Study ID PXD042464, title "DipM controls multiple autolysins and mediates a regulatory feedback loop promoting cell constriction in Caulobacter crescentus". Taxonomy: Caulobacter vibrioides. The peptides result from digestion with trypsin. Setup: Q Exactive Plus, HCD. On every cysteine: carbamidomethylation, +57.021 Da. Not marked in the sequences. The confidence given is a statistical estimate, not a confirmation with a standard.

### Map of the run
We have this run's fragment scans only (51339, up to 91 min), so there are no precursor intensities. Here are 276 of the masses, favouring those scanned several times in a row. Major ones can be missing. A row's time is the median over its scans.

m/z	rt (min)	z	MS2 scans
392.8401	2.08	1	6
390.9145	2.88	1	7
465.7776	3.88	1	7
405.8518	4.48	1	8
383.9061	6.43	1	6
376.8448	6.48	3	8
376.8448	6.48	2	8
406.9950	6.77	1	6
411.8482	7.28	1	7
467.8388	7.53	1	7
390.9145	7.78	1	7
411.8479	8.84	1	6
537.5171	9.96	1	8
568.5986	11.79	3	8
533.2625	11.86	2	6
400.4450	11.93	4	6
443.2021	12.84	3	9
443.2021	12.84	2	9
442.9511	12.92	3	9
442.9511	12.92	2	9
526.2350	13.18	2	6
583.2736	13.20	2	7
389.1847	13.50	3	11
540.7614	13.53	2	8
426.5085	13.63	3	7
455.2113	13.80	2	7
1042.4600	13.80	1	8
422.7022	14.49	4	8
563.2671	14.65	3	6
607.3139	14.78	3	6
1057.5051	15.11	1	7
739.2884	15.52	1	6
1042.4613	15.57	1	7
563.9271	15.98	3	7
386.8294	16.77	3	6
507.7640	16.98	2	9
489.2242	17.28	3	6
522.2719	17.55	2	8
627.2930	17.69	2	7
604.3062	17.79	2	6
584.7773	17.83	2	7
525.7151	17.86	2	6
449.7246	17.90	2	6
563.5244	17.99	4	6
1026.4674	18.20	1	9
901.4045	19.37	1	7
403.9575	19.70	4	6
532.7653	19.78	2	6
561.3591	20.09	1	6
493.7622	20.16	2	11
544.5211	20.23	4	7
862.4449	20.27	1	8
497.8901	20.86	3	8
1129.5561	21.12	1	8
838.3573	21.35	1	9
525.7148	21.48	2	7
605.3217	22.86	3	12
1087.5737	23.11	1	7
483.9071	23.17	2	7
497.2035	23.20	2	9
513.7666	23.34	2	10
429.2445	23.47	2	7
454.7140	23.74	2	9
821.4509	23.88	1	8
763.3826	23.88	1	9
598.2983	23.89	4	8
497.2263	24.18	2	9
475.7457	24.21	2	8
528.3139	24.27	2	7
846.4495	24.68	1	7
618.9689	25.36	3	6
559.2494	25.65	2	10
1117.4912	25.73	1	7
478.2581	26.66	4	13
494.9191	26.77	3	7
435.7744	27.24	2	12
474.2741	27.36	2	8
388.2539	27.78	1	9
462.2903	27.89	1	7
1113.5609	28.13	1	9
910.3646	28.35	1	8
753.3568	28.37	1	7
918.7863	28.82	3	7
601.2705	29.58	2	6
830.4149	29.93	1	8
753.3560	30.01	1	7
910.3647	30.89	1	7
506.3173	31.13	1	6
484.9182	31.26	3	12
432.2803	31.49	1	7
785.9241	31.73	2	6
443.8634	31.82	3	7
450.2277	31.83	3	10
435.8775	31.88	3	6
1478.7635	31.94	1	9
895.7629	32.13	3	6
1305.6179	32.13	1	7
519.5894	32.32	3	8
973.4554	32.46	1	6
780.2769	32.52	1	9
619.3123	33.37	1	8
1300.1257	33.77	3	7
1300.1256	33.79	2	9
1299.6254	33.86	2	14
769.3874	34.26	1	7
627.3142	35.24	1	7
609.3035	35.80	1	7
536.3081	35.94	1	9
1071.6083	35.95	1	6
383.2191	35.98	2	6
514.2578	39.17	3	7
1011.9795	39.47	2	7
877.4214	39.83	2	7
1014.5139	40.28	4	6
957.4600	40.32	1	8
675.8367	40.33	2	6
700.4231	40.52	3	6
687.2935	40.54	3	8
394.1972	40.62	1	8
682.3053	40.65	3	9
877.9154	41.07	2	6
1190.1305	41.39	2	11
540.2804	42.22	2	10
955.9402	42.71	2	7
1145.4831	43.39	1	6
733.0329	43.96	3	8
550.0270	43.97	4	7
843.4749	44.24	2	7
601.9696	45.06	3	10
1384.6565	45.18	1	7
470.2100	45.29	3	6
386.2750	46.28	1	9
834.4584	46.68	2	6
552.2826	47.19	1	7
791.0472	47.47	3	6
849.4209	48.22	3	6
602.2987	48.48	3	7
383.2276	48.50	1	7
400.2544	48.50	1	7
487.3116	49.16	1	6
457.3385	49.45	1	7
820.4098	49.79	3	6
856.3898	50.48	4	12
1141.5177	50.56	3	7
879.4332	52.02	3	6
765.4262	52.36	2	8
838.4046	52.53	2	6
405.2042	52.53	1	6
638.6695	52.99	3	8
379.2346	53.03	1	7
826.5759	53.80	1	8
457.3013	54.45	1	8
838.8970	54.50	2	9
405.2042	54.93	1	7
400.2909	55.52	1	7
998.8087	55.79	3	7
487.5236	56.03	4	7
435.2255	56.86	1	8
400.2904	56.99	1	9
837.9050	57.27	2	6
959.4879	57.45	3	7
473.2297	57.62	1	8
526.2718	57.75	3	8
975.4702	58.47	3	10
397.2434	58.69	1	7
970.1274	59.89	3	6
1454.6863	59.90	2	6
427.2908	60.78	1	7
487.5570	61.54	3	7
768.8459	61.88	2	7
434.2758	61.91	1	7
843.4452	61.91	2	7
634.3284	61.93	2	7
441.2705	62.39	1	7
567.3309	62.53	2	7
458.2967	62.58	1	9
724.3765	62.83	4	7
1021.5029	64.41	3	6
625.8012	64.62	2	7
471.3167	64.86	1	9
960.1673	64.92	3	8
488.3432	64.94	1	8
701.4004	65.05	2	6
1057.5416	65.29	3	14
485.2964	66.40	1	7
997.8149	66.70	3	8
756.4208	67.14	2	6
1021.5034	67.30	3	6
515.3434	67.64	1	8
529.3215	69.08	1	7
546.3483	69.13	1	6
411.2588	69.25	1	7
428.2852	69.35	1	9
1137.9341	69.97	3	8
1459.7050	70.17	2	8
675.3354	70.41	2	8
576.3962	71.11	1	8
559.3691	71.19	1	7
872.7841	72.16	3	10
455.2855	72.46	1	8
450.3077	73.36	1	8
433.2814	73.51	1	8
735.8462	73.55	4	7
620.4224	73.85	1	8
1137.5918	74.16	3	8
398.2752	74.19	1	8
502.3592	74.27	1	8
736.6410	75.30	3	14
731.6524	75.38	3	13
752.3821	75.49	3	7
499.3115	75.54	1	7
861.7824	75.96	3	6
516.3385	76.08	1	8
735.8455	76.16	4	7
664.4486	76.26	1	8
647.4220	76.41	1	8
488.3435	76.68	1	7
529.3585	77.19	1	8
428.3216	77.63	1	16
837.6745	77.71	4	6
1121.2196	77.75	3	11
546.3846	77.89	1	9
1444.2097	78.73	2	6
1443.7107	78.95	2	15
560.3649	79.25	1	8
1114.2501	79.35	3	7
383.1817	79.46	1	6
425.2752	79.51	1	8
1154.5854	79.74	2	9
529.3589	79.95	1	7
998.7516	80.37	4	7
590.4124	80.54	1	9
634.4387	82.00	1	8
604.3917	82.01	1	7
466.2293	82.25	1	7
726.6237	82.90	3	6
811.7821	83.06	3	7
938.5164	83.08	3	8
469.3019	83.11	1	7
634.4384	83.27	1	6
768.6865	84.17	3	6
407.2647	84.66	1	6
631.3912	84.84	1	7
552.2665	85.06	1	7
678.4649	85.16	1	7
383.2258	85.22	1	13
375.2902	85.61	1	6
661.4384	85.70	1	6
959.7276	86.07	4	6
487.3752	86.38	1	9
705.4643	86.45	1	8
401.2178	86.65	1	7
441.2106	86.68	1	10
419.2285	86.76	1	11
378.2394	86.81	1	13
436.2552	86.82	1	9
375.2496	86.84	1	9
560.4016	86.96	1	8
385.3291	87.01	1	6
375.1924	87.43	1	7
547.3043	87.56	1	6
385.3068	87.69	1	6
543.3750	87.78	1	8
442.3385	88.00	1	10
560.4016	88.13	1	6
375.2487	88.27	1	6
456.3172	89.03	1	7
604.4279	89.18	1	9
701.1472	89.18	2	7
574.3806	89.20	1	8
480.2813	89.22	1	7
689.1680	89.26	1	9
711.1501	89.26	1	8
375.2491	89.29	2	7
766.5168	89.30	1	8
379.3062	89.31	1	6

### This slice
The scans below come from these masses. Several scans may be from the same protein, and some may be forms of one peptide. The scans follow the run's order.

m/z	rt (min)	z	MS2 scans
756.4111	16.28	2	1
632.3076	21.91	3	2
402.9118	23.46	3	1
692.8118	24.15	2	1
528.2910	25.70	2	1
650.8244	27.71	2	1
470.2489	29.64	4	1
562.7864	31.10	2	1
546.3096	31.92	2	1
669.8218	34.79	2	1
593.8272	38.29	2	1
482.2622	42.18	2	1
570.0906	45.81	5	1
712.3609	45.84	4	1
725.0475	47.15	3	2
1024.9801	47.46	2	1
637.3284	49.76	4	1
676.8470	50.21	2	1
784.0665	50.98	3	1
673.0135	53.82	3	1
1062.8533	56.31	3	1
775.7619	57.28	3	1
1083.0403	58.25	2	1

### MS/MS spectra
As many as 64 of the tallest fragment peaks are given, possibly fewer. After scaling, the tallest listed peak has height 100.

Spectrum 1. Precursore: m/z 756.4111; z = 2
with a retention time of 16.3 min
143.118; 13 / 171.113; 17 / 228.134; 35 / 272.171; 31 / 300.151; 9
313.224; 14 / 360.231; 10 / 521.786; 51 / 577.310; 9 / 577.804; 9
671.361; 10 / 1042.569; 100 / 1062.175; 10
Annotation: 1042.569 [y10], 521.786 [y10²⁺], 671.361 [y13²⁺ +GLE], 171.113 [b2 +AV], 228.134 [b3 +G], 143.118 [a2]
Likeliest peptide: AVGLEPGGDLKDGKR 90%
Source protein: M28-family zinc peptidase (CCNA_03205, A0A0H3CE84)

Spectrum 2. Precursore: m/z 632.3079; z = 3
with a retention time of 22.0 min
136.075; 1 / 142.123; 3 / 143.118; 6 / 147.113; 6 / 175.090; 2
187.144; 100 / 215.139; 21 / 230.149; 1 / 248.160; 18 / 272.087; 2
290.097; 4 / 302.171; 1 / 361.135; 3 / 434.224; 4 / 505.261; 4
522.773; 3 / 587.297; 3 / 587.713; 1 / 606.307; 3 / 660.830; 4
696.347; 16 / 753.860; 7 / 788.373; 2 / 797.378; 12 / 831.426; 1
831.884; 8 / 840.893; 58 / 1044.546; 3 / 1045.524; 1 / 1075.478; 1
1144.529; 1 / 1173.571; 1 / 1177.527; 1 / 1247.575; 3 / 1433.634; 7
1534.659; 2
Annotation: 147.113 [y1 +K], 248.160 [y2 +T], 434.224 [y4 +GE], 505.261 [y5 +A], 606.307 [y6 +T], 831.426 [y9 +GPA], 1044.546 [y11 +GR], 522.773 [y11²⁺], 587.297 [y12²⁺ +E], 660.830 [y13²⁺ +F], 696.347 [y14²⁺ +A], 753.860 [y15²⁺ +D], 797.378 [y16²⁺ +S], 840.893 [y17²⁺ +S], 215.139 [b2 +TL], 302.171 [b3 +S], 230.149 [y2-H2O], 788.373 [y16-H2O²⁺], 831.884 [y17-H2O²⁺], 187.144 [a2], 272.087 [internal-SSD-H2O], 290.097 [internal-SSD], 361.135 [internal-SSDA]
Likeliest peptide: TLSSDAFEGRGPATAGETK 99%
Source protein: M28-family zinc peptidase (CCNA_03205, A0A0H3CE84)

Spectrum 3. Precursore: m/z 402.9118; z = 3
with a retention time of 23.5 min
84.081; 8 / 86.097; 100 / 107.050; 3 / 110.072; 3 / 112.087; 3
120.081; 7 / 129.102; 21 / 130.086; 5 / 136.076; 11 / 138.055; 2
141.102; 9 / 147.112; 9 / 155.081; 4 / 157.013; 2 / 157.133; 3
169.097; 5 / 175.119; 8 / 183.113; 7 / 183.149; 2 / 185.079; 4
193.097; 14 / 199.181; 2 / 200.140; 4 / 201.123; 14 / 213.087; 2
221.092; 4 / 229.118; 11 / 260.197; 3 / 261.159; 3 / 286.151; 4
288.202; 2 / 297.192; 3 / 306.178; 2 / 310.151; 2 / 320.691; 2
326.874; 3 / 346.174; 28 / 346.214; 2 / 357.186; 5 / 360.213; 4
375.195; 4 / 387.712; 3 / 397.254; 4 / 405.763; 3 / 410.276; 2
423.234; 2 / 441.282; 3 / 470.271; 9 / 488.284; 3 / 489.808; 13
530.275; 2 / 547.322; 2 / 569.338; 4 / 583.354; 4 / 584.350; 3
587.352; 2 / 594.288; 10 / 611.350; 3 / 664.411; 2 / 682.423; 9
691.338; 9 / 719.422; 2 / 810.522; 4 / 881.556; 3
Annotation: 147.112 [y1 +K], 260.197 [y2 +I], 397.254 [y3 +H], 569.338 [y5 +TA], 682.423 [y6 +L], 810.522 [y7 +K], 405.763 [y7²⁺], 881.556 [y8 +A], 441.282 [y8²⁺], 489.808 [y9²⁺ +P], 326.874 [y9³⁺], 547.322 [y10²⁺ +D], 229.118 [b2 +ID], 129.102 [y1-H2O], 130.086 [y1-NH3], 664.411 [y6-H2O], 201.123 [a2], 141.102 [internal-PA-CO], 169.097 [internal-PA], 200.140 [internal-AK], 213.087 [internal-DP], 297.192 [internal-PAK], 310.151 [internal-TAH], 410.276 [internal-PAKL], 423.234 [internal-LTAH], 84.081 [immonium K-NH3], 86.097 [immonium L/I], 110.072 [immonium H]
Likeliest peptide: IDPAKLTAHIK 99%
Source protein: M28-family zinc peptidase (CCNA_03205, A0A0H3CE84)

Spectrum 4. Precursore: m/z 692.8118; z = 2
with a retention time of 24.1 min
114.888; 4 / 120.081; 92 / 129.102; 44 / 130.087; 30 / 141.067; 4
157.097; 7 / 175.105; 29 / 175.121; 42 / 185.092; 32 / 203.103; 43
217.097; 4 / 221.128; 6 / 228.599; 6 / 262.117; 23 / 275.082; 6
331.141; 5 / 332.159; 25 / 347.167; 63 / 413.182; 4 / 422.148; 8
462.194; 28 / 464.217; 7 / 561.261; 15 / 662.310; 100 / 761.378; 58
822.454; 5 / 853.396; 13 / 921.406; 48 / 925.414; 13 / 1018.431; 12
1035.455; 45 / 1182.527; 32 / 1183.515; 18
Annotation: 175.121 [y1 +R], 347.167 [y3 +GD], 462.194 [y4 +D], 561.261 [y5 +V], 662.310 [y6 +T], 761.378 [y7 +V], 921.406 [y8 +C], 1035.455 [y9 +N], 1182.527 [y10 +F], 203.103 [b2 +TT], 464.217 [b4 +FN], 1018.431 [y9-NH3], 185.092 [b2-H2O], 332.159 [b3-H2O], 175.105 [a2], 262.117 [internal-FN], 275.082 [internal-NC], 422.148 [internal-FNC], 120.081 [immonium F]
Likeliest peptide: TTFNCVTVDGDR 99%
Source protein: Arginine biosynthesis bifunctional protein ArgJ (argJ, Q9A3Y4)

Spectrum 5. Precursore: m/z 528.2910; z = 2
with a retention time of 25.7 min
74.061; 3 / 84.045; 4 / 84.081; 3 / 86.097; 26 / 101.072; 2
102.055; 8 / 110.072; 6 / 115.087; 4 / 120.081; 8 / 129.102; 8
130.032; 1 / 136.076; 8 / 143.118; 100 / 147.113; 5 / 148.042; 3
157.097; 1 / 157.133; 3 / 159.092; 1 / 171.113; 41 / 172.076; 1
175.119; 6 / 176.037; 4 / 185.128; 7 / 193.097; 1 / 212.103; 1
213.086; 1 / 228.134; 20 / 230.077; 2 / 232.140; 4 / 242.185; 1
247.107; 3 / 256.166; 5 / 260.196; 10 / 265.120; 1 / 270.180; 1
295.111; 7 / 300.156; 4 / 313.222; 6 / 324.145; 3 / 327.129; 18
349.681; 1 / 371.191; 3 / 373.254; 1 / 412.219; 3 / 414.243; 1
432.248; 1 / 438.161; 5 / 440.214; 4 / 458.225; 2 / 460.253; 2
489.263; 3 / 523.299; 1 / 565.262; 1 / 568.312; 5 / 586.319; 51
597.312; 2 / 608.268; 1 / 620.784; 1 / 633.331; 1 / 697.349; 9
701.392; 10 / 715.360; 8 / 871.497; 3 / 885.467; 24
Compared with scan 1, this peptide measures about 456.24 Da lighter. Shared peaks include scan 1's b2 and b3. Shifted by that mass: scan 1's y10 to 586.319 (y6 here).
Annotation: 147.113 [y1 +K], 260.196 [y2 +L], 432.248 [y4 +GD], 489.263 [y5 +G], 586.319 [y6 +P], 715.360 [y7 +E], 885.467 [y9 +GL], 171.113 [b2 +AV], 228.134 [b3 +G], 129.102 [y1-H2O], 242.185 [y2-H2O], 568.312 [y6-H2O], 697.349 [y7-H2O], 143.118 [a2], 157.097 [internal-VG], 212.103 [internal-PGG], 230.077 [internal-GGD], 270.180 [internal-VGL], 300.156 [internal-GLE], 327.129 [internal-PGGD], 440.214 [internal-PGGDL], 84.045 [immonium E-H2O], 84.081 [immonium K-NH3], 86.097 [immonium L/I], 102.055 [immonium E]
Likeliest peptide: AVGLEPGGDLK 99%
Source protein: M28-family zinc peptidase (CCNA_03205, A0A0H3CE84)

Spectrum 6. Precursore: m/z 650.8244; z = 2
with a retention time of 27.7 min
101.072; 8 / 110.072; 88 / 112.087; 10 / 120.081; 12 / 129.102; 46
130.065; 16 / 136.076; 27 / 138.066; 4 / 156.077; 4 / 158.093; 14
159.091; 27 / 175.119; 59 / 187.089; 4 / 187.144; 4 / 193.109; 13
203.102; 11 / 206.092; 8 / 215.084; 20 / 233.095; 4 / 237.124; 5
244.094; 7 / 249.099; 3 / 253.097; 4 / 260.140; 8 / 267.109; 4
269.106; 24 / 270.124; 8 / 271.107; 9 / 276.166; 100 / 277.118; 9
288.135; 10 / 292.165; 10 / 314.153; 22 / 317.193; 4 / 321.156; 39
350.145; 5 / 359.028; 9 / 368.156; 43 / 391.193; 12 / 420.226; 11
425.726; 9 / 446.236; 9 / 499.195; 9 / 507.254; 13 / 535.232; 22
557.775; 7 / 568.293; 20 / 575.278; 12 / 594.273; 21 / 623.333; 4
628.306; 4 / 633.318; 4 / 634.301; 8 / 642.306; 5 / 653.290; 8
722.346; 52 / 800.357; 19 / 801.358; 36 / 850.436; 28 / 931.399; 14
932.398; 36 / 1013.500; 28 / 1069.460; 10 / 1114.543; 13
Annotation: 175.119 [y1 +R], 317.193 [y3 +AA], 446.236 [y4 +E], 575.278 [y5 +E], 722.346 [y6 +F], 850.436 [y7 +K], 425.726 [y7²⁺], 1013.500 [y8 +Y], 507.254 [y8²⁺], 1114.543 [y9 +T], 557.775 [y9²⁺], 288.135 [b2 +WT], 158.093 [y1-NH3], 270.124 [b2-H2O], 260.140 [a2], 642.306 [prec-NH3²⁺], 112.087 [immonium R-NH3], 120.081 [immonium F], 136.076 [immonium Y], 159.091 [immonium W]
Likeliest peptide: WTYKFEEAAR 90%
Source protein: M28-family zinc peptidase (CCNA_03205, A0A0H3CE84)
Another precursor seems to contribute: TEHMFFDDTR (2+), giving 276.166 [y2], 368.156 [b3], 391.193 [y3], 499.195 [b4], 653.290 [y5], 800.357 [y6], 931.399 [y7]

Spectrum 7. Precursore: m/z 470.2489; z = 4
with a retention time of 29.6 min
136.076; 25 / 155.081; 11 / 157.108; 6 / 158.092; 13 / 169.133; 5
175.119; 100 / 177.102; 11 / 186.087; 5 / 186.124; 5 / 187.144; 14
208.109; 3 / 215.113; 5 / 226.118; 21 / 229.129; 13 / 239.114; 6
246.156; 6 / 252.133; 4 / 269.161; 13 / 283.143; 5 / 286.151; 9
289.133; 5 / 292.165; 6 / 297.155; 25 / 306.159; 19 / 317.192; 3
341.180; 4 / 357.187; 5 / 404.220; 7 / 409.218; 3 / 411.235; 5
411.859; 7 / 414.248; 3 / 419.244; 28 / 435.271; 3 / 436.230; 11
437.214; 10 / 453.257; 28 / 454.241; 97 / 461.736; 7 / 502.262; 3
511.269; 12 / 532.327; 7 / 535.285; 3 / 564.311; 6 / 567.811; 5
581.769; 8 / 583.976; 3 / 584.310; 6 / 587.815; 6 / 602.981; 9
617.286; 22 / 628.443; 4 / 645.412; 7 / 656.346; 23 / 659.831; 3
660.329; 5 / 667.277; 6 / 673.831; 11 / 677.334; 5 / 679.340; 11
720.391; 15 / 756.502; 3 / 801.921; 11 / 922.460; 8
Annotation: 175.119 [y1 +R], 306.159 [y2 +M], 419.244 [y3 +L], 532.327 [y4 +L], 645.412 [y5 +L], 587.815 [y9²⁺], 656.346 [y10²⁺ +H], 720.391 [y11²⁺ +K], 801.921 [y12²⁺ +Y], 583.976 [y13³⁺ +F], 602.981 [y14³⁺ +G], 617.286 [b10²⁺], 411.859 [b10³⁺], 673.831 [b11²⁺ +L], 157.108 [y1-H2O], 158.092 [y1-NH3], 289.133 [y2-NH3], 286.151 [internal-ER], 292.165 [internal-YK], 136.076 [immonium Y]
Likeliest peptide: AGFYKHEREDLLLMR 99%
Source protein: Arginine biosynthesis bifunctional protein ArgJ (argJ, Q9A3Y4)

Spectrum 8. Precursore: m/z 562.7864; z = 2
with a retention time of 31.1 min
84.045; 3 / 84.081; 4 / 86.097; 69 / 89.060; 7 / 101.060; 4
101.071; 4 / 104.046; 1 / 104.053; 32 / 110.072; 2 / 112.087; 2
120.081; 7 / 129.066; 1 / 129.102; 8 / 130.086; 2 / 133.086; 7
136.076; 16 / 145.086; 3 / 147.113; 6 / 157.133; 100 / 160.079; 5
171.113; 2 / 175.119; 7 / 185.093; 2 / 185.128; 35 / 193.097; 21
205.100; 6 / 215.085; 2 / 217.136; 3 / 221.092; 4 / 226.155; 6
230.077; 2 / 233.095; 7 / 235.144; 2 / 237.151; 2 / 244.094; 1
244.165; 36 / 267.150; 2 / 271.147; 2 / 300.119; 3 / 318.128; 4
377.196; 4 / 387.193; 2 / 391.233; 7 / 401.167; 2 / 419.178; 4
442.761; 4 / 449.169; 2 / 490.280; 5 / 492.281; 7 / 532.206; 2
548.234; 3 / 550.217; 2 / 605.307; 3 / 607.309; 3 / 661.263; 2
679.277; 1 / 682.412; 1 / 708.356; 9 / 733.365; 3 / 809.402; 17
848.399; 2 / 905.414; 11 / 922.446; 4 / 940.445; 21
Annotation: 147.113 [y1 +K], 244.165 [y2 +P], 391.233 [y3 +F], 492.281 [y4 +T], 607.309 [y5 +D], 708.356 [y6 +T], 809.402 [y7 +T], 940.445 [y8 +M], 185.128 [b2 +AI], 129.102 [y1-H2O], 130.086 [y1-NH3], 226.155 [y2-H2O], 157.133 [a2], 205.100 [internal-MT-CO], 215.085 [internal-MT-H2O], 233.095 [internal-MT], 300.119 [internal-TTD-H2O], 318.128 [internal-TTD], 419.178 [internal-TTDT], 449.169 [internal-MTTD], 84.081 [immonium K-NH3], 86.097 [immonium L/I], 104.053 [immonium M], 120.081 [immonium F]
Likeliest peptide: AIMTTDTFPK 99%
Source protein: Arginine biosynthesis bifunctional protein ArgJ (argJ, Q9A3Y4)
Another precursor seems to contribute: GYGDQDLAMR (2+), giving 175.119 [y1], 221.092 [b2], 377.196 [y3], 490.280 [y4], 605.307 [y5], 733.365 [y6], 905.414 [y8]

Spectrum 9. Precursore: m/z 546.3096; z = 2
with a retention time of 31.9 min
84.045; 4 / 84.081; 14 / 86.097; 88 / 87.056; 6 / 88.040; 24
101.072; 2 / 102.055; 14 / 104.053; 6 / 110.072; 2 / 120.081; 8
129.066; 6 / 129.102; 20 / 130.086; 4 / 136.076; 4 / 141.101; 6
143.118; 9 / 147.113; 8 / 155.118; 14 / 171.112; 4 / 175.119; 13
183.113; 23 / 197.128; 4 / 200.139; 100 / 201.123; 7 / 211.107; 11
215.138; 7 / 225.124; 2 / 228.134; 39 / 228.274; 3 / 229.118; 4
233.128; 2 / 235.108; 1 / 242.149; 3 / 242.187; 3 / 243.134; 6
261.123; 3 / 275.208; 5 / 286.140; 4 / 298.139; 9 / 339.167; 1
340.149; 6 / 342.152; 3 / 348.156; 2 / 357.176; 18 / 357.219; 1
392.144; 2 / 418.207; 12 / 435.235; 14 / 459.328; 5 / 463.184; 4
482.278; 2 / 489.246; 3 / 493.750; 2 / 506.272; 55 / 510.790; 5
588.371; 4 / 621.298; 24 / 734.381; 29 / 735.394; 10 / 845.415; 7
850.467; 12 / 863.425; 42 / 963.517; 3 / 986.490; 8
Annotation: 147.113 [y1 +K], 275.208 [y2 +K], 459.328 [y4 +AL], 588.371 [y5 +E], 850.467 [y7 +DF], 482.278 [y8²⁺ +L], 510.790 [y9²⁺ +G], 129.066 [b2 +AG], 242.149 [b3 +L], 357.176 [b4 +D], 129.102 [y1-H2O], 130.086 [y1-NH3], 339.167 [b4-H2O], 101.072 [a2], 286.140 [internal-GLD], 348.156 [internal-FEA], 392.144 [internal-DFE], 463.184 [internal-DFEA], 84.045 [immonium E-H2O], 84.081 [immonium K-NH3], 86.097 [immonium L/I], 88.040 [immonium D], 102.055 [immonium E], 120.081 [immonium F]
Likeliest peptide: AGLDFEALKK 99%
Source protein: M28-family zinc peptidase (CCNA_03205, A0A0H3CE84)
Another precursor seems to contribute: NLELDAPYR (2+), giving 175.119 [y1], 228.134 [b2], 435.235 [y3], 506.272 [y4], 621.298 [y5], 734.381 [y6], 863.425 [y7]

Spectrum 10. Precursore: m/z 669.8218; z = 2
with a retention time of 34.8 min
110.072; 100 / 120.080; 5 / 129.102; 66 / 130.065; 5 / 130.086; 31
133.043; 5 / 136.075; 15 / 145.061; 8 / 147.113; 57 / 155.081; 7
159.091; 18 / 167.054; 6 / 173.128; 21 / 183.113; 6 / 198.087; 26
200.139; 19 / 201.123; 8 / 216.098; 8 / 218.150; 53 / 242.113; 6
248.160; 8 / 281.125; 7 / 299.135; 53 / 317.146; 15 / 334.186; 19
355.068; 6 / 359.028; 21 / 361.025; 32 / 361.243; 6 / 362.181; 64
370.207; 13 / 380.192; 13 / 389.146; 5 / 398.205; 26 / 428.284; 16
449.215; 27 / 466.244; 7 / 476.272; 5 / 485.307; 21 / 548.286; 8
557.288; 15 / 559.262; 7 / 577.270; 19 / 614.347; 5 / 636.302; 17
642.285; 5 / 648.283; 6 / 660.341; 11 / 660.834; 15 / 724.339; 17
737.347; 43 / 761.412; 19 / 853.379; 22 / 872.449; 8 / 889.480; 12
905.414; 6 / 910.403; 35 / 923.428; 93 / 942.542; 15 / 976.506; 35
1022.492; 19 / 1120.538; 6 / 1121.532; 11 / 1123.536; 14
Annotation: 147.113 [y1 +K], 248.160 [y2 +T], 361.243 [y3 +L], 476.272 [y4 +D], 636.302 [y5 +C], 737.347 [y6 +T], 923.428 [y7 +W], 1022.492 [y8 +V], 1123.536 [y9 +T], 145.061 [b2 +GS], 216.098 [b3 +A], 317.146 [b4 +T], 129.102 [y1-H2O], 130.086 [y1-NH3], 905.414 [y7-H2O], 198.087 [b3-H2O], 299.135 [b4-H2O], 398.205 [b5-H2O], 389.146 [internal-CDL], 133.043 [immonium C(cam)], 159.091 [immonium W]
Likeliest peptide: GSATVWTCDLTK 99%
Source protein: Arginine biosynthesis bifunctional protein ArgJ (argJ, Q9A3Y4)

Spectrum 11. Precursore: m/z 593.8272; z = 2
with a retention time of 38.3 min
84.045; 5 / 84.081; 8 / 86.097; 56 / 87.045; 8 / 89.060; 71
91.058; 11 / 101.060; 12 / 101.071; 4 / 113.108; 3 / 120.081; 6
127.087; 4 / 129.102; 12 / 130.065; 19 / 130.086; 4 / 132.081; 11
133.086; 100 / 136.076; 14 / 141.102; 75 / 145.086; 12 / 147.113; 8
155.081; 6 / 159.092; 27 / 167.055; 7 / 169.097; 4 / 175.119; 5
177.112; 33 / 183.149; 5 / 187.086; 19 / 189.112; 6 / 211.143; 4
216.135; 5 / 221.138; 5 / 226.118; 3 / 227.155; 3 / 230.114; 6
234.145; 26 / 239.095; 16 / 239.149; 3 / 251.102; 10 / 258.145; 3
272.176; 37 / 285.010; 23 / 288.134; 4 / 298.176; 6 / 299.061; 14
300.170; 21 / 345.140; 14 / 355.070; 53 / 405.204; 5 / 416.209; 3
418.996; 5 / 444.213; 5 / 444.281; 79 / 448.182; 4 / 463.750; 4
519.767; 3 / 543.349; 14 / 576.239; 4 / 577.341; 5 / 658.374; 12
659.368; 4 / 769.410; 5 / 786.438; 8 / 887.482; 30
Annotation: 147.113 [y1 +K], 234.145 [y2 +S], 444.281 [y4 +PL], 543.349 [y5 +V], 272.176 [y5²⁺], 658.374 [y6 +D], 786.438 [y7 +Q], 887.482 [y8 +T], 300.170 [b2 +LW], 129.102 [y1-H2O], 130.086 [y1-NH3], 216.135 [y2-H2O], 769.410 [y7-NH3], 298.176 [internal-PLS], 345.140 [internal-TQD], 84.045 [immonium Q-NH3], 84.081 [immonium K-NH3], 86.097 [immonium L/I], 101.071 [immonium Q], 159.092 [immonium W]
Likeliest peptide: LWTQDVPLSK 99%
Source protein: M28-family zinc peptidase (CCNA_03205, A0A0H3CE84)

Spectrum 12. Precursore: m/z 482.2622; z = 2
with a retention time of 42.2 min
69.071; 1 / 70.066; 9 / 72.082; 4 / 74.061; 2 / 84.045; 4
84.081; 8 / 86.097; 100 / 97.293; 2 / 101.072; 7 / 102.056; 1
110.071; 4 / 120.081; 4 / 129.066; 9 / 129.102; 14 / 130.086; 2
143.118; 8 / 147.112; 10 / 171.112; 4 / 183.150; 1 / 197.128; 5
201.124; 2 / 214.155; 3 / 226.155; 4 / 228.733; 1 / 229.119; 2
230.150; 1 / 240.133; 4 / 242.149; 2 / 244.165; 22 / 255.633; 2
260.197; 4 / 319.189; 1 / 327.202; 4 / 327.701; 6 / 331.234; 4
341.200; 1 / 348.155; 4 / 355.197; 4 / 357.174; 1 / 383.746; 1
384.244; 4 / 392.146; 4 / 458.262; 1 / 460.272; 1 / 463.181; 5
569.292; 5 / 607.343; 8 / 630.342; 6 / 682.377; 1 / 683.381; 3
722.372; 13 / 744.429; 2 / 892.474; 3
Relative to scan 9, this peptide measures about 128.09 Da lighter. The peaks in common include that scan's b2, b3, b4 and y1. Shifted by that mass: scan 9's y4 to 331.234 (y3 here), y5 to 460.272 (y4 here), y7 to 722.372 (y6 here).
Annotation: 147.112 [y1 +K], 260.197 [y2 +L], 331.234 [y3 +A], 460.272 [y4 +E], 607.343 [y5 +F], 722.372 [y6 +D], 892.474 [y8 +GL], 129.066 [b2 +AG], 242.149 [b3 +L], 357.174 [b4 +D], 129.102 [y1-H2O], 130.086 [y1-NH3], 101.072 [a2], 214.155 [a3], 143.118 [internal-GL-CO], 171.112 [internal-GL], 201.124 [internal-LD-CO], 229.119 [internal-LD], 348.155 [internal-FEA], 392.146 [internal-DFE], 463.181 [internal-DFEA], 84.045 [immonium E-H2O], 84.081 [immonium K-NH3], 86.097 [immonium L/I], 102.056 [immonium E], 120.081 [immonium F]
Likeliest peptide: AGLDFEALK 99%
Source protein: M28-family zinc peptidase (CCNA_03205, A0A0H3CE84)

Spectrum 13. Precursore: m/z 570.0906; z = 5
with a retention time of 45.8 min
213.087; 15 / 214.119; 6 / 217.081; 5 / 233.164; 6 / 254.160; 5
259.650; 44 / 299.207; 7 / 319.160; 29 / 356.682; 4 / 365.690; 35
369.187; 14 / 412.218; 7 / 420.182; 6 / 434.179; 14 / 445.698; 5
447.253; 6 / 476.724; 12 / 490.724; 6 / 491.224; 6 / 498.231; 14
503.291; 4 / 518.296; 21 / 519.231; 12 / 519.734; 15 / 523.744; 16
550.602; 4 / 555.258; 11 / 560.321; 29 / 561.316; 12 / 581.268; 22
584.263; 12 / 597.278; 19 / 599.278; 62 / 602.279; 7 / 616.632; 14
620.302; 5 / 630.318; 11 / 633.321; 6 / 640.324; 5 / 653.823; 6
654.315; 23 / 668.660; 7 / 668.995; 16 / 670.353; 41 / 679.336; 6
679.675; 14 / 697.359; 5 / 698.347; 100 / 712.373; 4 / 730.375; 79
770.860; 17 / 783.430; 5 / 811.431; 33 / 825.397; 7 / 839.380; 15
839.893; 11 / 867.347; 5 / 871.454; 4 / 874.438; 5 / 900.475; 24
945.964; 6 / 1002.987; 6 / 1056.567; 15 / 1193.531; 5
Annotation: 319.160 [y3 +GDK], 447.253 [y4 +K], 518.296 [y5 +A], 259.650 [y5²⁺], 633.321 [y6 +D], 730.375 [y7 +P], 365.690 [y7²⁺], 900.475 [y9 +GL], 1056.567 [y11 +GV], 630.318 [y18³⁺], 679.336 [y19³⁺ +F], 254.160 [b2 +RP], 369.187 [b3 +D], 498.231 [b4 +E], 599.278 [b5 +T], 698.347 [b6 +V], 811.431 [b7 +I], 620.302 [b11²⁺], 770.860 [b13²⁺ +WD], 616.632 [b16³⁺ +HLG], 668.660 [b18³⁺ +VG], 356.682 [y7-H2O²⁺], 581.268 [b5-H2O], 670.353 [a6], 783.430 [a7], 213.087 [internal-PD], 214.119 [internal-GVG], 412.218 [internal-PDAK], 584.263 [internal-PDAKGD], 668.995 [b18³⁺+i], 679.675 [y19³⁺+i]
Likeliest peptide: RPDETVIFSGHWDHLGVGLPDAKGDK 99%
Source protein: M28-family zinc peptidase (CCNA_03205, A0A0H3CE84)

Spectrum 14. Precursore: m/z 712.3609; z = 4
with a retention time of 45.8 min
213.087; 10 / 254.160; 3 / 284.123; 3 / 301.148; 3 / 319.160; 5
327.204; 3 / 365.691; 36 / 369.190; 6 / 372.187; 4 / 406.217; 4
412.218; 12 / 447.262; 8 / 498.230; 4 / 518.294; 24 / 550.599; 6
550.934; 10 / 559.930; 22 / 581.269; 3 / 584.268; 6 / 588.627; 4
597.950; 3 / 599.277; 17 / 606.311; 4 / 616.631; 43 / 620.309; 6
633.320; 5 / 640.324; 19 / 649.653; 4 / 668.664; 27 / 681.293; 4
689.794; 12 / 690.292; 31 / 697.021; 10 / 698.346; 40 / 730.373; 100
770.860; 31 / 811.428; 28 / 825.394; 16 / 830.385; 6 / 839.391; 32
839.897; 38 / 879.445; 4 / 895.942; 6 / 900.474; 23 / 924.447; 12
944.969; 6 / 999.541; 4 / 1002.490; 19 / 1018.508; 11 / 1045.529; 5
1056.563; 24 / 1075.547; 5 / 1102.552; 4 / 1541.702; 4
The same neutral mass as scan 13, at another charge and at about the same time. The peaks in common include that scan's y3, y4, y5, y6, y7, y7²⁺, y9 and y11.
Annotation: 319.160 [y3 +GDK], 447.262 [y4 +K], 518.294 [y5 +A], 633.320 [y6 +D], 730.373 [y7 +P], 365.691 [y7²⁺], 900.474 [y9 +GL], 999.541 [y10 +V], 1056.563 [y11 +G], 944.969 [y18²⁺], 1018.508 [y19²⁺ +F], 254.160 [b2 +RP], 369.190 [b3 +D], 498.230 [b4 +E], 599.277 [b5 +T], 698.346 [b6 +V], 811.428 [b7 +I], 406.217 [b7²⁺], 1045.529 [b9 +FS], 1102.552 [b10 +G], 620.309 [b11²⁺ +H], 770.860 [b13²⁺ +WD], 839.391 [b14²⁺ +H], 559.930 [b14³⁺], 895.942 [b15²⁺ +L], 924.447 [b16²⁺ +G], 616.631 [b16³⁺], 649.653 [b17³⁺ +V], 1002.490 [b18²⁺ +G], 668.664 [b18³⁺], 301.148 [y3-H2O], 581.269 [b5-H2O], 830.385 [b14-H2O²⁺], 213.087 [internal-PD], 284.123 [internal-PDA], 327.204 [internal-LGVG], 372.187 [internal-DAKG], 412.218 [internal-PDAK], 584.268 [internal-PDAKGD], 839.897 [b14²⁺+i]
Likeliest peptide: RPDETVIFSGHWDHLGVGLPDAKGDK 99%
Source protein: M28-family zinc peptidase (CCNA_03205, A0A0H3CE84)

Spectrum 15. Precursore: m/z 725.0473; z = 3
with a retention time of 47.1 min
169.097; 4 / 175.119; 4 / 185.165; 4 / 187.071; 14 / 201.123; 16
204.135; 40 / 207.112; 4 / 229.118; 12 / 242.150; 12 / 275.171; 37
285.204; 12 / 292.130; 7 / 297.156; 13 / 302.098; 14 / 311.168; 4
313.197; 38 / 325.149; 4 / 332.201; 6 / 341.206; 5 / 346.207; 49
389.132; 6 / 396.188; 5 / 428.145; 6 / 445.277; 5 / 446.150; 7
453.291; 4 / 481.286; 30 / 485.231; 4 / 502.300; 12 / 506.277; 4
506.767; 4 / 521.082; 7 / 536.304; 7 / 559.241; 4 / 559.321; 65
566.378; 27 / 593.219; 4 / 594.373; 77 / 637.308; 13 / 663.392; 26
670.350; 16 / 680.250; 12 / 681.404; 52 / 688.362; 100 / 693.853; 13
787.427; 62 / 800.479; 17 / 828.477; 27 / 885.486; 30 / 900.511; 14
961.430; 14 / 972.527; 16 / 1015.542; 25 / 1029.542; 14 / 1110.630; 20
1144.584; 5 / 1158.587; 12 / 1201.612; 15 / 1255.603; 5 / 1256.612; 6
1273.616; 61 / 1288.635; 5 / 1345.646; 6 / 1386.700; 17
Annotation: 204.135 [y2 +GK], 275.171 [y3 +A], 346.207 [y4 +A], 445.277 [y5 +V], 502.300 [y6 +G], 559.321 [y7 +G], 688.362 [y8 +E], 787.427 [y9 +V], 900.511 [y10 +L], 1015.542 [y11 +D], 1144.584 [y12 +E], 1201.612 [y13 +G], 1288.635 [y14 +S], 1345.646 [y15 +G], 313.197 [b3 +RGV], 481.286 [b5 +PA], 594.373 [b6 +I], 681.404 [b7 +S], 341.206 [b7²⁺], 828.477 [b8 +F], 885.486 [b9 +G], 972.527 [b10 +S], 1029.542 [b11 +G], 1158.587 [b12 +E], 1273.616 [b13 +D], 637.308 [b13²⁺], 1386.700 [b14 +L], 693.853 [b14²⁺], 670.350 [y8-H2O], 663.392 [b7-H2O], 332.201 [b7-H2O²⁺], 506.277 [b11-H2O²⁺], 506.767 [b11-NH3²⁺], 1255.603 [b13-H2O], 285.204 [a3], 453.291 [a5], 566.378 [a6], 800.479 [a8], 169.097 [internal-PA], 187.071 [internal-GE], 201.123 [internal-IS], 229.118 [internal-DL], 242.150 [internal-VAA], 292.130 [internal-SFG], 302.098 [internal-GED], 389.132 [internal-SGED], 1256.612 [b13-H2O+i]
Likeliest peptide: RGVPAISFGSGEDLVEGGVAAGK 99%
Source protein: M28-family zinc peptidase (CCNA_03205, A0A0H3CE84)

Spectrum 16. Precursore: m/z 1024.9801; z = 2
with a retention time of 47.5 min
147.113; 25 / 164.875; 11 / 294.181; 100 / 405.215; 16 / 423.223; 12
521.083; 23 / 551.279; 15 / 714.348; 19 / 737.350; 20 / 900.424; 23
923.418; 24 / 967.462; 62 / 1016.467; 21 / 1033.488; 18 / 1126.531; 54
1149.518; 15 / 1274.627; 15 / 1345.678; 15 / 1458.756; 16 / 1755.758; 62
Annotation: 147.113 [y1 +K], 294.181 [y2 +F], 423.223 [y3 +E], 551.279 [y5 +GA], 737.350 [y7 +GE], 923.418 [y8 +W], 1149.518 [y10 +PE], 967.462 [y17²⁺], 714.348 [b7], 900.424 [b8 +W], 1126.531 [b10 +PE], 1755.758 [b16], 405.215 [y3-H2O], 1016.467 [prec-NH3²⁺]
Likeliest peptide: DLAGSNRWPEWGEGAEFK 99%
Source protein: M28-family zinc peptidase (CCNA_03205, A0A0H3CE84)

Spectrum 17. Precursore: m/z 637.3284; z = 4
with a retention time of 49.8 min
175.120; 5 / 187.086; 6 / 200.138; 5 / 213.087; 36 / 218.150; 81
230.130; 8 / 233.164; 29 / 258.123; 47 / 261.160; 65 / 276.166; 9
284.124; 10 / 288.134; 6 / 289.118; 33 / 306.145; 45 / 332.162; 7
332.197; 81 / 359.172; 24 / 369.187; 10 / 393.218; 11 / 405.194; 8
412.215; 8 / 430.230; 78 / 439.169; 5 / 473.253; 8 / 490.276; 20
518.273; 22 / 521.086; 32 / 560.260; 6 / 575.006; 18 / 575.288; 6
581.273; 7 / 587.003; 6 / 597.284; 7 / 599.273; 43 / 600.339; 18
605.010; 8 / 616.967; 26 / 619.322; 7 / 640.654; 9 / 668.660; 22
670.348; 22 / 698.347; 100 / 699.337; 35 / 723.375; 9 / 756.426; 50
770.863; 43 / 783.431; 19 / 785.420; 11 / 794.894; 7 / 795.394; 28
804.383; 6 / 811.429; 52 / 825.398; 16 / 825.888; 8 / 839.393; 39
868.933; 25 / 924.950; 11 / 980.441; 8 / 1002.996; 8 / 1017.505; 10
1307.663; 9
Against scan 14, the neutral mass is about 300.13 Da lighter. Shared peaks include scan 14's b3, b5, b6, b7, b13²⁺, b14²⁺ and b18³⁺. Shifted by that mass, divided by the ion's charge: scan 14's y9 to 600.339 (y6 here), y11 to 756.426 (y8 here), y18²⁺ to 794.894 (y15²⁺ here).
Annotation: 218.150 [y2 +AK], 430.230 [y4 +PD], 600.339 [y6 +GL], 756.426 [y8 +GV], 1307.663 [y12], 794.894 [y15²⁺ +SGH], 369.187 [b3 +RPD], 599.273 [b5 +ET], 698.347 [b6 +V], 811.429 [b7 +I], 770.863 [b13²⁺], 839.393 [b14²⁺ +H], 668.660 [b18³⁺], 200.138 [y2-H2O], 412.215 [y4-H2O], 581.273 [b5-H2O], 670.348 [a6], 783.431 [a7], 213.087 [internal-PD], 233.164 [internal-IF-CO], 261.160 [internal-IF], 284.124 [internal-PDA], 439.169 [internal-HWD]
Likeliest peptide: RPDETVIFSGHWDHLGVGLPDAK 99%
Source protein: M28-family zinc peptidase (CCNA_03205, A0A0H3CE84)

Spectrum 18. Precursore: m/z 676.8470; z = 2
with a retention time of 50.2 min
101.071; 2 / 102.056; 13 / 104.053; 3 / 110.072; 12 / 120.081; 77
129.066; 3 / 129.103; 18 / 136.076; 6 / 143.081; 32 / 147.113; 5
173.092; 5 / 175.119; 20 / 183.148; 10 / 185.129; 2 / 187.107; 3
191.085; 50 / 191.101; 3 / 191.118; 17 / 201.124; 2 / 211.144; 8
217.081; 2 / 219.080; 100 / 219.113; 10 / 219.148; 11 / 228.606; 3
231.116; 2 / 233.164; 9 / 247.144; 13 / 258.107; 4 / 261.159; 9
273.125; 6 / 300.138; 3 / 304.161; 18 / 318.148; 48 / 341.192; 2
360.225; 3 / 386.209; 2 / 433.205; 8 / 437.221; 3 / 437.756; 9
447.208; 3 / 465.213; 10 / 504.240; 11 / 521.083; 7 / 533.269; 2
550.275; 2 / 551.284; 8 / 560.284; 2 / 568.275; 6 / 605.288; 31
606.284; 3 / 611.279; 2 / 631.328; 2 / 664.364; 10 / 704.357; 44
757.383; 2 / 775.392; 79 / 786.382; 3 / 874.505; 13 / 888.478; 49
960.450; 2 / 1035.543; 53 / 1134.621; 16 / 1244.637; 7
Annotation: 175.119 [y1 +R], 304.161 [y2 +E], 433.205 [y3 +E], 504.240 [y4 +A], 605.288 [y5 +T], 704.357 [y6 +V], 775.392 [y7 +A], 888.478 [y8 +L], 1035.543 [y9 +F], 1134.621 [y10 +V], 219.080 [b2 +SM], 318.148 [b3 +V], 465.213 [b4 +F], 757.383 [y7-H2O], 300.138 [b3-H2O], 447.208 [b4-H2O], 560.284 [b5-H2O], 631.328 [b6-H2O], 191.085 [a2], 437.221 [a4], 173.092 [internal-TA], 185.129 [internal-LA], 201.124 [internal-VT], 219.148 [internal-VF-CO], 231.116 [internal-MV], 233.164 [internal-FL-CO], 247.144 [internal-VF], 261.159 [internal-FL], 360.225 [internal-VFL], 102.056 [immonium E], 104.053 [immonium M], 120.081 [immonium F]
Likeliest peptide: SMVFLAVTAEER 99%
Source protein: M28-family zinc peptidase (CCNA_03205, A0A0H3CE84)

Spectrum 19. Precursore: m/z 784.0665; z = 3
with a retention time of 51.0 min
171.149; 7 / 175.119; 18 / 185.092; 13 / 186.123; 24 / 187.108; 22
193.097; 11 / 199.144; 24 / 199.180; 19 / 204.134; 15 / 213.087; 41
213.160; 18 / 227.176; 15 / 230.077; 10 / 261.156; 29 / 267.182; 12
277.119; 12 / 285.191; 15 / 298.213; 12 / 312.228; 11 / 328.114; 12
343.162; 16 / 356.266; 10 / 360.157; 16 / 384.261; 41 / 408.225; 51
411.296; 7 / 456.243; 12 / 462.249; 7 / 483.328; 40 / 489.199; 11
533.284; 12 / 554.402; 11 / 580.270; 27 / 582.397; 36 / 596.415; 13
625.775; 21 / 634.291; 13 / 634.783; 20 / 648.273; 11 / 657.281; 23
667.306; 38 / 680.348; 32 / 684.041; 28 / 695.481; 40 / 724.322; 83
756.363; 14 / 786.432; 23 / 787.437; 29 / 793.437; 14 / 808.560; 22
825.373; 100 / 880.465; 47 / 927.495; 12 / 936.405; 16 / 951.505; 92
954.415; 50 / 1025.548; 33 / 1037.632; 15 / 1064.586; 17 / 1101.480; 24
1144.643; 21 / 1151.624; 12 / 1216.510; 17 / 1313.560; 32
Annotation: 204.134 [y2 +GK], 261.156 [y3 +G], 408.225 [y4 +F], 580.270 [y6 +GD], 667.306 [y7 +S], 724.322 [y8 +G], 825.373 [y9 +T], 954.415 [y10 +E], 1101.480 [y11 +F], 1216.510 [y12 +D], 1313.560 [y13 +P], 657.281 [y13²⁺], 186.123 [b2 +GK], 285.191 [b3 +V], 384.261 [b4 +V], 483.328 [b5 +V], 582.397 [b6 +V], 695.481 [b7 +L], 808.560 [b8 +I], 1037.632 [b10 +ND], 187.108 [y2-NH3], 936.405 [y10-H2O], 648.273 [y13-H2O²⁺], 267.182 [b3-H2O], 356.266 [a4], 554.402 [a6], 171.149 [internal-VV-CO], 185.092 [internal-DP-CO], 199.144 [internal-VV], 199.180 [internal-LI-CO], 213.087 [internal-DP], 213.160 [internal-VL], 227.176 [internal-LI], 230.077 [internal-ND], 277.119 [internal-FE], 298.213 [internal-VVV], 312.228 [internal-VVL], 328.114 [internal-DPD], 343.162 [internal-IND], 360.157 [internal-PDF], 411.296 [internal-VVVL], 456.243 [internal-LIND], 489.199 [internal-PDFE]
Likeliest peptide: GKVVVVLINDPDFETGSGDFGGK 99%
Source protein: M28-family zinc peptidase (CCNA_03205, A0A0H3CE84)
Another precursor seems to contribute: QHQKGESTSTNSIASIFAWTR (3+), giving 175.119 [y1], 533.284 [y4], 680.348 [y5], 793.437 [y6], 880.465 [y7], 951.505 [y8], 1064.586 [y9], 1151.624 [y10]

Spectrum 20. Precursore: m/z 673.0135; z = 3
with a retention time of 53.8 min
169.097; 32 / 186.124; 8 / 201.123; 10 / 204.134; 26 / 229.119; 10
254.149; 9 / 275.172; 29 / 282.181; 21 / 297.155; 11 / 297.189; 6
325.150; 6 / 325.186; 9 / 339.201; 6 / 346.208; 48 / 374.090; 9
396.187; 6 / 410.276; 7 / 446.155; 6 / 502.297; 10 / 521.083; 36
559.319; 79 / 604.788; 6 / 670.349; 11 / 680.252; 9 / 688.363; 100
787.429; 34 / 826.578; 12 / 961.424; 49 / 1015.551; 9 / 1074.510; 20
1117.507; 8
Compared with scan 15, the neutral mass is about 156.10 Da lighter. The peaks in common include scan 15's y2, y3, y4, y6, y7, y8, y9 and y11. Moved by the same mass: scan 15's b5 to 325.186 (b4 here), b13 to 1117.507 (b12 here).
Annotation: 204.134 [y2 +GK], 275.172 [y3 +A], 346.208 [y4 +A], 502.297 [y6 +GV], 559.319 [y7 +G], 688.363 [y8 +E], 787.429 [y9 +V], 1015.551 [y11 +DL], 254.149 [b3 +GVP], 325.186 [b4 +A], 1117.507 [b12], 186.124 [y2-H2O], 670.349 [y8-H2O], 297.189 [a4], 169.097 [internal-PA], 201.123 [internal-IS], 229.119 [internal-DL], 282.181 [internal-PAI]
Likeliest peptide: GVPAISFGSGEDLVEGGVAAGK 99%
Source protein: M28-family zinc peptidase (CCNA_03205, A0A0H3CE84)

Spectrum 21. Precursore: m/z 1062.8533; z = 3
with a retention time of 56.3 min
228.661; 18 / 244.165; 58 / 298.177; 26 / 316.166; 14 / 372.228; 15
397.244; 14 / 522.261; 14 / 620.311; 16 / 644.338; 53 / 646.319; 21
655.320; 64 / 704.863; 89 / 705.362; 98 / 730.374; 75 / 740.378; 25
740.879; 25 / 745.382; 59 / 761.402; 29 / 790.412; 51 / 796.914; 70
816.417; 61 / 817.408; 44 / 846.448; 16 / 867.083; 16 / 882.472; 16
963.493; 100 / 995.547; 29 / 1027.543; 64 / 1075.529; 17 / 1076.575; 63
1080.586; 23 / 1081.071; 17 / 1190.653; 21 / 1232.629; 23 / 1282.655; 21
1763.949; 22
Annotation: 244.165 [y2 +PK], 372.228 [y4 +GA], 644.338 [y7 +GQS], 745.382 [y8 +T], 816.417 [y9 +A], 963.493 [y10 +F], 1076.575 [y11 +L], 1232.629 [y24²⁺], 298.177 [y3-NH3]
Likeliest peptide: TTFNCVTVDGDRSTNDTLLLFATGQSGAPK 90%
Source protein: Arginine biosynthesis bifunctional protein ArgJ (argJ, Q9A3Y4)

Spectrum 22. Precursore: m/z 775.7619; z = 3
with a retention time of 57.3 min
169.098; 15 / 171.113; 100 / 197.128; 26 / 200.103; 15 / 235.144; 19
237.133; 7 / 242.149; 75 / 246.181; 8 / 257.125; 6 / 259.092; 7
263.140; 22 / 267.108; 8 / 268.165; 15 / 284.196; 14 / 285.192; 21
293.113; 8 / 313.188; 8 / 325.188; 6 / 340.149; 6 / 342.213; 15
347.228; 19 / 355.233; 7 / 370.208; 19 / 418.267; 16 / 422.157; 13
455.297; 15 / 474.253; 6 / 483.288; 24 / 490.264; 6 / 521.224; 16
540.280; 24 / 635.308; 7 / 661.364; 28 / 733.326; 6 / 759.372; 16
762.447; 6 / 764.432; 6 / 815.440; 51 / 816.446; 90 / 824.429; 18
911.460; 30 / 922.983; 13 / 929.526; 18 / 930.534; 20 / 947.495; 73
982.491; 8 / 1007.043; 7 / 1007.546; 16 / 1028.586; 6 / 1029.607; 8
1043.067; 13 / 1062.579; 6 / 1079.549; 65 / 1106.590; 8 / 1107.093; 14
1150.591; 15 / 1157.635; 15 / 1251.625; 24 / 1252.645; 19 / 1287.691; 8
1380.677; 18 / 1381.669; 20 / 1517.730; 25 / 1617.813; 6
Annotation: 246.181 [y2 +VK], 347.228 [y3 +T], 418.267 [y4 +A], 661.364 [y6 +GW], 824.429 [y7 +Y], 911.460 [y8 +S], 982.491 [y9 +A], 1079.549 [y10 +P], 540.280 [y10²⁺], 1150.591 [y11 +A], 1251.625 [y12 +T], 1380.677 [y13 +E], 1517.730 [y14 +H], 759.372 [y14²⁺], 1007.043 [y19²⁺], 1106.590 [y22²⁺ +GAA], 171.113 [b2 +LG], 242.149 [b3 +A], 313.188 [b4 +A], 370.208 [b5 +G], 483.288 [b6 +L], 285.192 [a4], 342.213 [a5], 455.297 [a6], 169.098 [internal-AP], 200.103 [internal-GAA], 237.133 [internal-VH], 257.125 [internal-GAAG], 267.108 [internal-HE], 284.196 [internal-GLL], 355.233 [internal-AGLL], 1007.546 [y19²⁺+i], 1107.093 [y22²⁺+i], 1381.669 [y13+i]
Likeliest peptide: LGAAGLLIVHETAPASYGWATVK 99%
Source protein: M28-family zinc peptidase (CCNA_03205, A0A0H3CE84)

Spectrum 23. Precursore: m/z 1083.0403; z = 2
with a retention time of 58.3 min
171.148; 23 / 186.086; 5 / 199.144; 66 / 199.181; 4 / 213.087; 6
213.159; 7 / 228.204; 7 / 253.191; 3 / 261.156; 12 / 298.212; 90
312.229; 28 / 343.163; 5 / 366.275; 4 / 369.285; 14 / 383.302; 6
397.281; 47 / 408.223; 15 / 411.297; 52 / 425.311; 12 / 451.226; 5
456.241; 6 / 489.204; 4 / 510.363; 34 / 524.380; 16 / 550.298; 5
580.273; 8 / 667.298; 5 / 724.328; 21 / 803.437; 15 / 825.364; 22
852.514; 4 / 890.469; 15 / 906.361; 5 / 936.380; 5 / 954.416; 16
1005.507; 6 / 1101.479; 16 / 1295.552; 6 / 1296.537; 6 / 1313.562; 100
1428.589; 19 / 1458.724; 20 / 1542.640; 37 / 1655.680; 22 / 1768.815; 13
Compared with scan 19, the neutral mass is about 185.11 Da lighter. Shared peaks include that scan's y4, y6, y7, y8, y9, y10, y11 and y13. Moved by the same mass: that scan's b4 to 199.144 (b2 here), b5 to 298.212 (b3 here), b6 to 397.281 (b4 here), b7 to 510.363 (b5 here), b10 to 852.514 (b8 here).
Annotation: 261.156 [y3 +GGK], 408.223 [y4 +F], 580.273 [y6 +GD], 667.298 [y7 +S], 724.328 [y8 +G], 825.364 [y9 +T], 954.416 [y10 +E], 1101.479 [y11 +F], 1313.562 [y13 +PD], 1428.589 [y14 +D], 1542.640 [y15 +N], 1768.815 [y17 +LI], 199.144 [b2 +VV], 298.212 [b3 +V], 397.281 [b4 +V], 510.363 [b5 +L], 852.514 [b8 +IND], 1295.552 [y13-H2O], 1296.537 [y13-NH3], 171.148 [a2], 369.285 [a4], 213.087 [internal-DP], 213.159 [internal-VL], 312.229 [internal-VVL], 343.163 [internal-IND], 411.297 [internal-VVVL], 425.311 [internal-VVLI], 456.241 [internal-LIND]
Likeliest peptide: VVVVLINDPDFETGSGDFGGK 99%
Source protein: M28-family zinc peptidase (CCNA_03205, A0A0H3CE84)

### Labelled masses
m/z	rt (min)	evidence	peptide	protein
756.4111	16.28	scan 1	AVGLEPGGDLKDGKR	M28-family zinc peptidase (A0A0H3CE84)
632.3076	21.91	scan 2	TLSSDAFEGRGPATAGETK	M28-family zinc peptidase (A0A0H3CE84)
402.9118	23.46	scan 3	IDPAKLTAHIK	M28-family zinc peptidase (A0A0H3CE84)
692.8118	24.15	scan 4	TTFNCVTVDGDR	argJ
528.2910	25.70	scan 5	AVGLEPGGDLK	M28-family zinc peptidase (A0A0H3CE84)
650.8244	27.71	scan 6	WTYKFEEAAR	M28-family zinc peptidase (A0A0H3CE84)
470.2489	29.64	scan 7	AGFYKHEREDLLLMR	argJ
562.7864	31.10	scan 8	AIMTTDTFPK	argJ
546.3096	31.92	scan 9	AGLDFEALKK	M28-family zinc peptidase (A0A0H3CE84)
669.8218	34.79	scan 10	GSATVWTCDLTK	argJ
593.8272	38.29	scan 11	LWTQDVPLSK	M28-family zinc peptidase (A0A0H3CE84)
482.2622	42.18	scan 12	AGLDFEALK	M28-family zinc peptidase (A0A0H3CE84)
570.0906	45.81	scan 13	RPDETVIFSGHWDHLGVGLPDAKGDK	M28-family zinc peptidase (A0A0H3CE84)
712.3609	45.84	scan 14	RPDETVIFSGHWDHLGVGLPDAKGDK	M28-family zinc peptidase (A0A0H3CE84)
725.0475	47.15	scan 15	RGVPAISFGSGEDLVEGGVAAGK	M28-family zinc peptidase (A0A0H3CE84)
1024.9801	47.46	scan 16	DLAGSNRWPEWGEGAEFK	M28-family zinc peptidase (A0A0H3CE84)
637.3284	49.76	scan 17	RPDETVIFSGHWDHLGVGLPDAK	M28-family zinc peptidase (A0A0H3CE84)
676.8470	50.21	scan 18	SMVFLAVTAEER	M28-family zinc peptidase (A0A0H3CE84)
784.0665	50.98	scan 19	GKVVVVLINDPDFETGSGDFGGK	M28-family zinc peptidase (A0A0H3CE84)
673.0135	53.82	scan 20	GVPAISFGSGEDLVEGGVAAGK	M28-family zinc peptidase (A0A0H3CE84)
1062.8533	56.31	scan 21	TTFNCVTVDGDRSTNDTLLLFATGQSGAPK	argJ
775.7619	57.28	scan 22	LGAAGLLIVHETAPASYGWATVK	M28-family zinc peptidase (A0A0H3CE84)
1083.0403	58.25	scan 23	VVVVLINDPDFETGSGDFGGK	M28-family zinc peptidase (A0A0H3CE84)

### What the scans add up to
- Scans 1, 2, 3, 5, 6, 9, 11, 12, 13, 14, 15, 16, 17, 18, 19, 20, 22 and 23: 17 peptides of M28-family zinc peptidase (CCNA_03205, A0A0H3CE84). These scans cover residues 25-54, 65-89, 158-180, 188-220, 258-267, 309-334, 365-376, 460-482 and 522-539 of its 550 residues.
- Scans 4, 7, 8, 10 and 21: 5 peptides of Arginine biosynthesis bifunctional protein ArgJ (argJ, Q9A3Y4). These scans cover residues 19-33, 148-157, 214-243 and 381-392 of its 403 residues.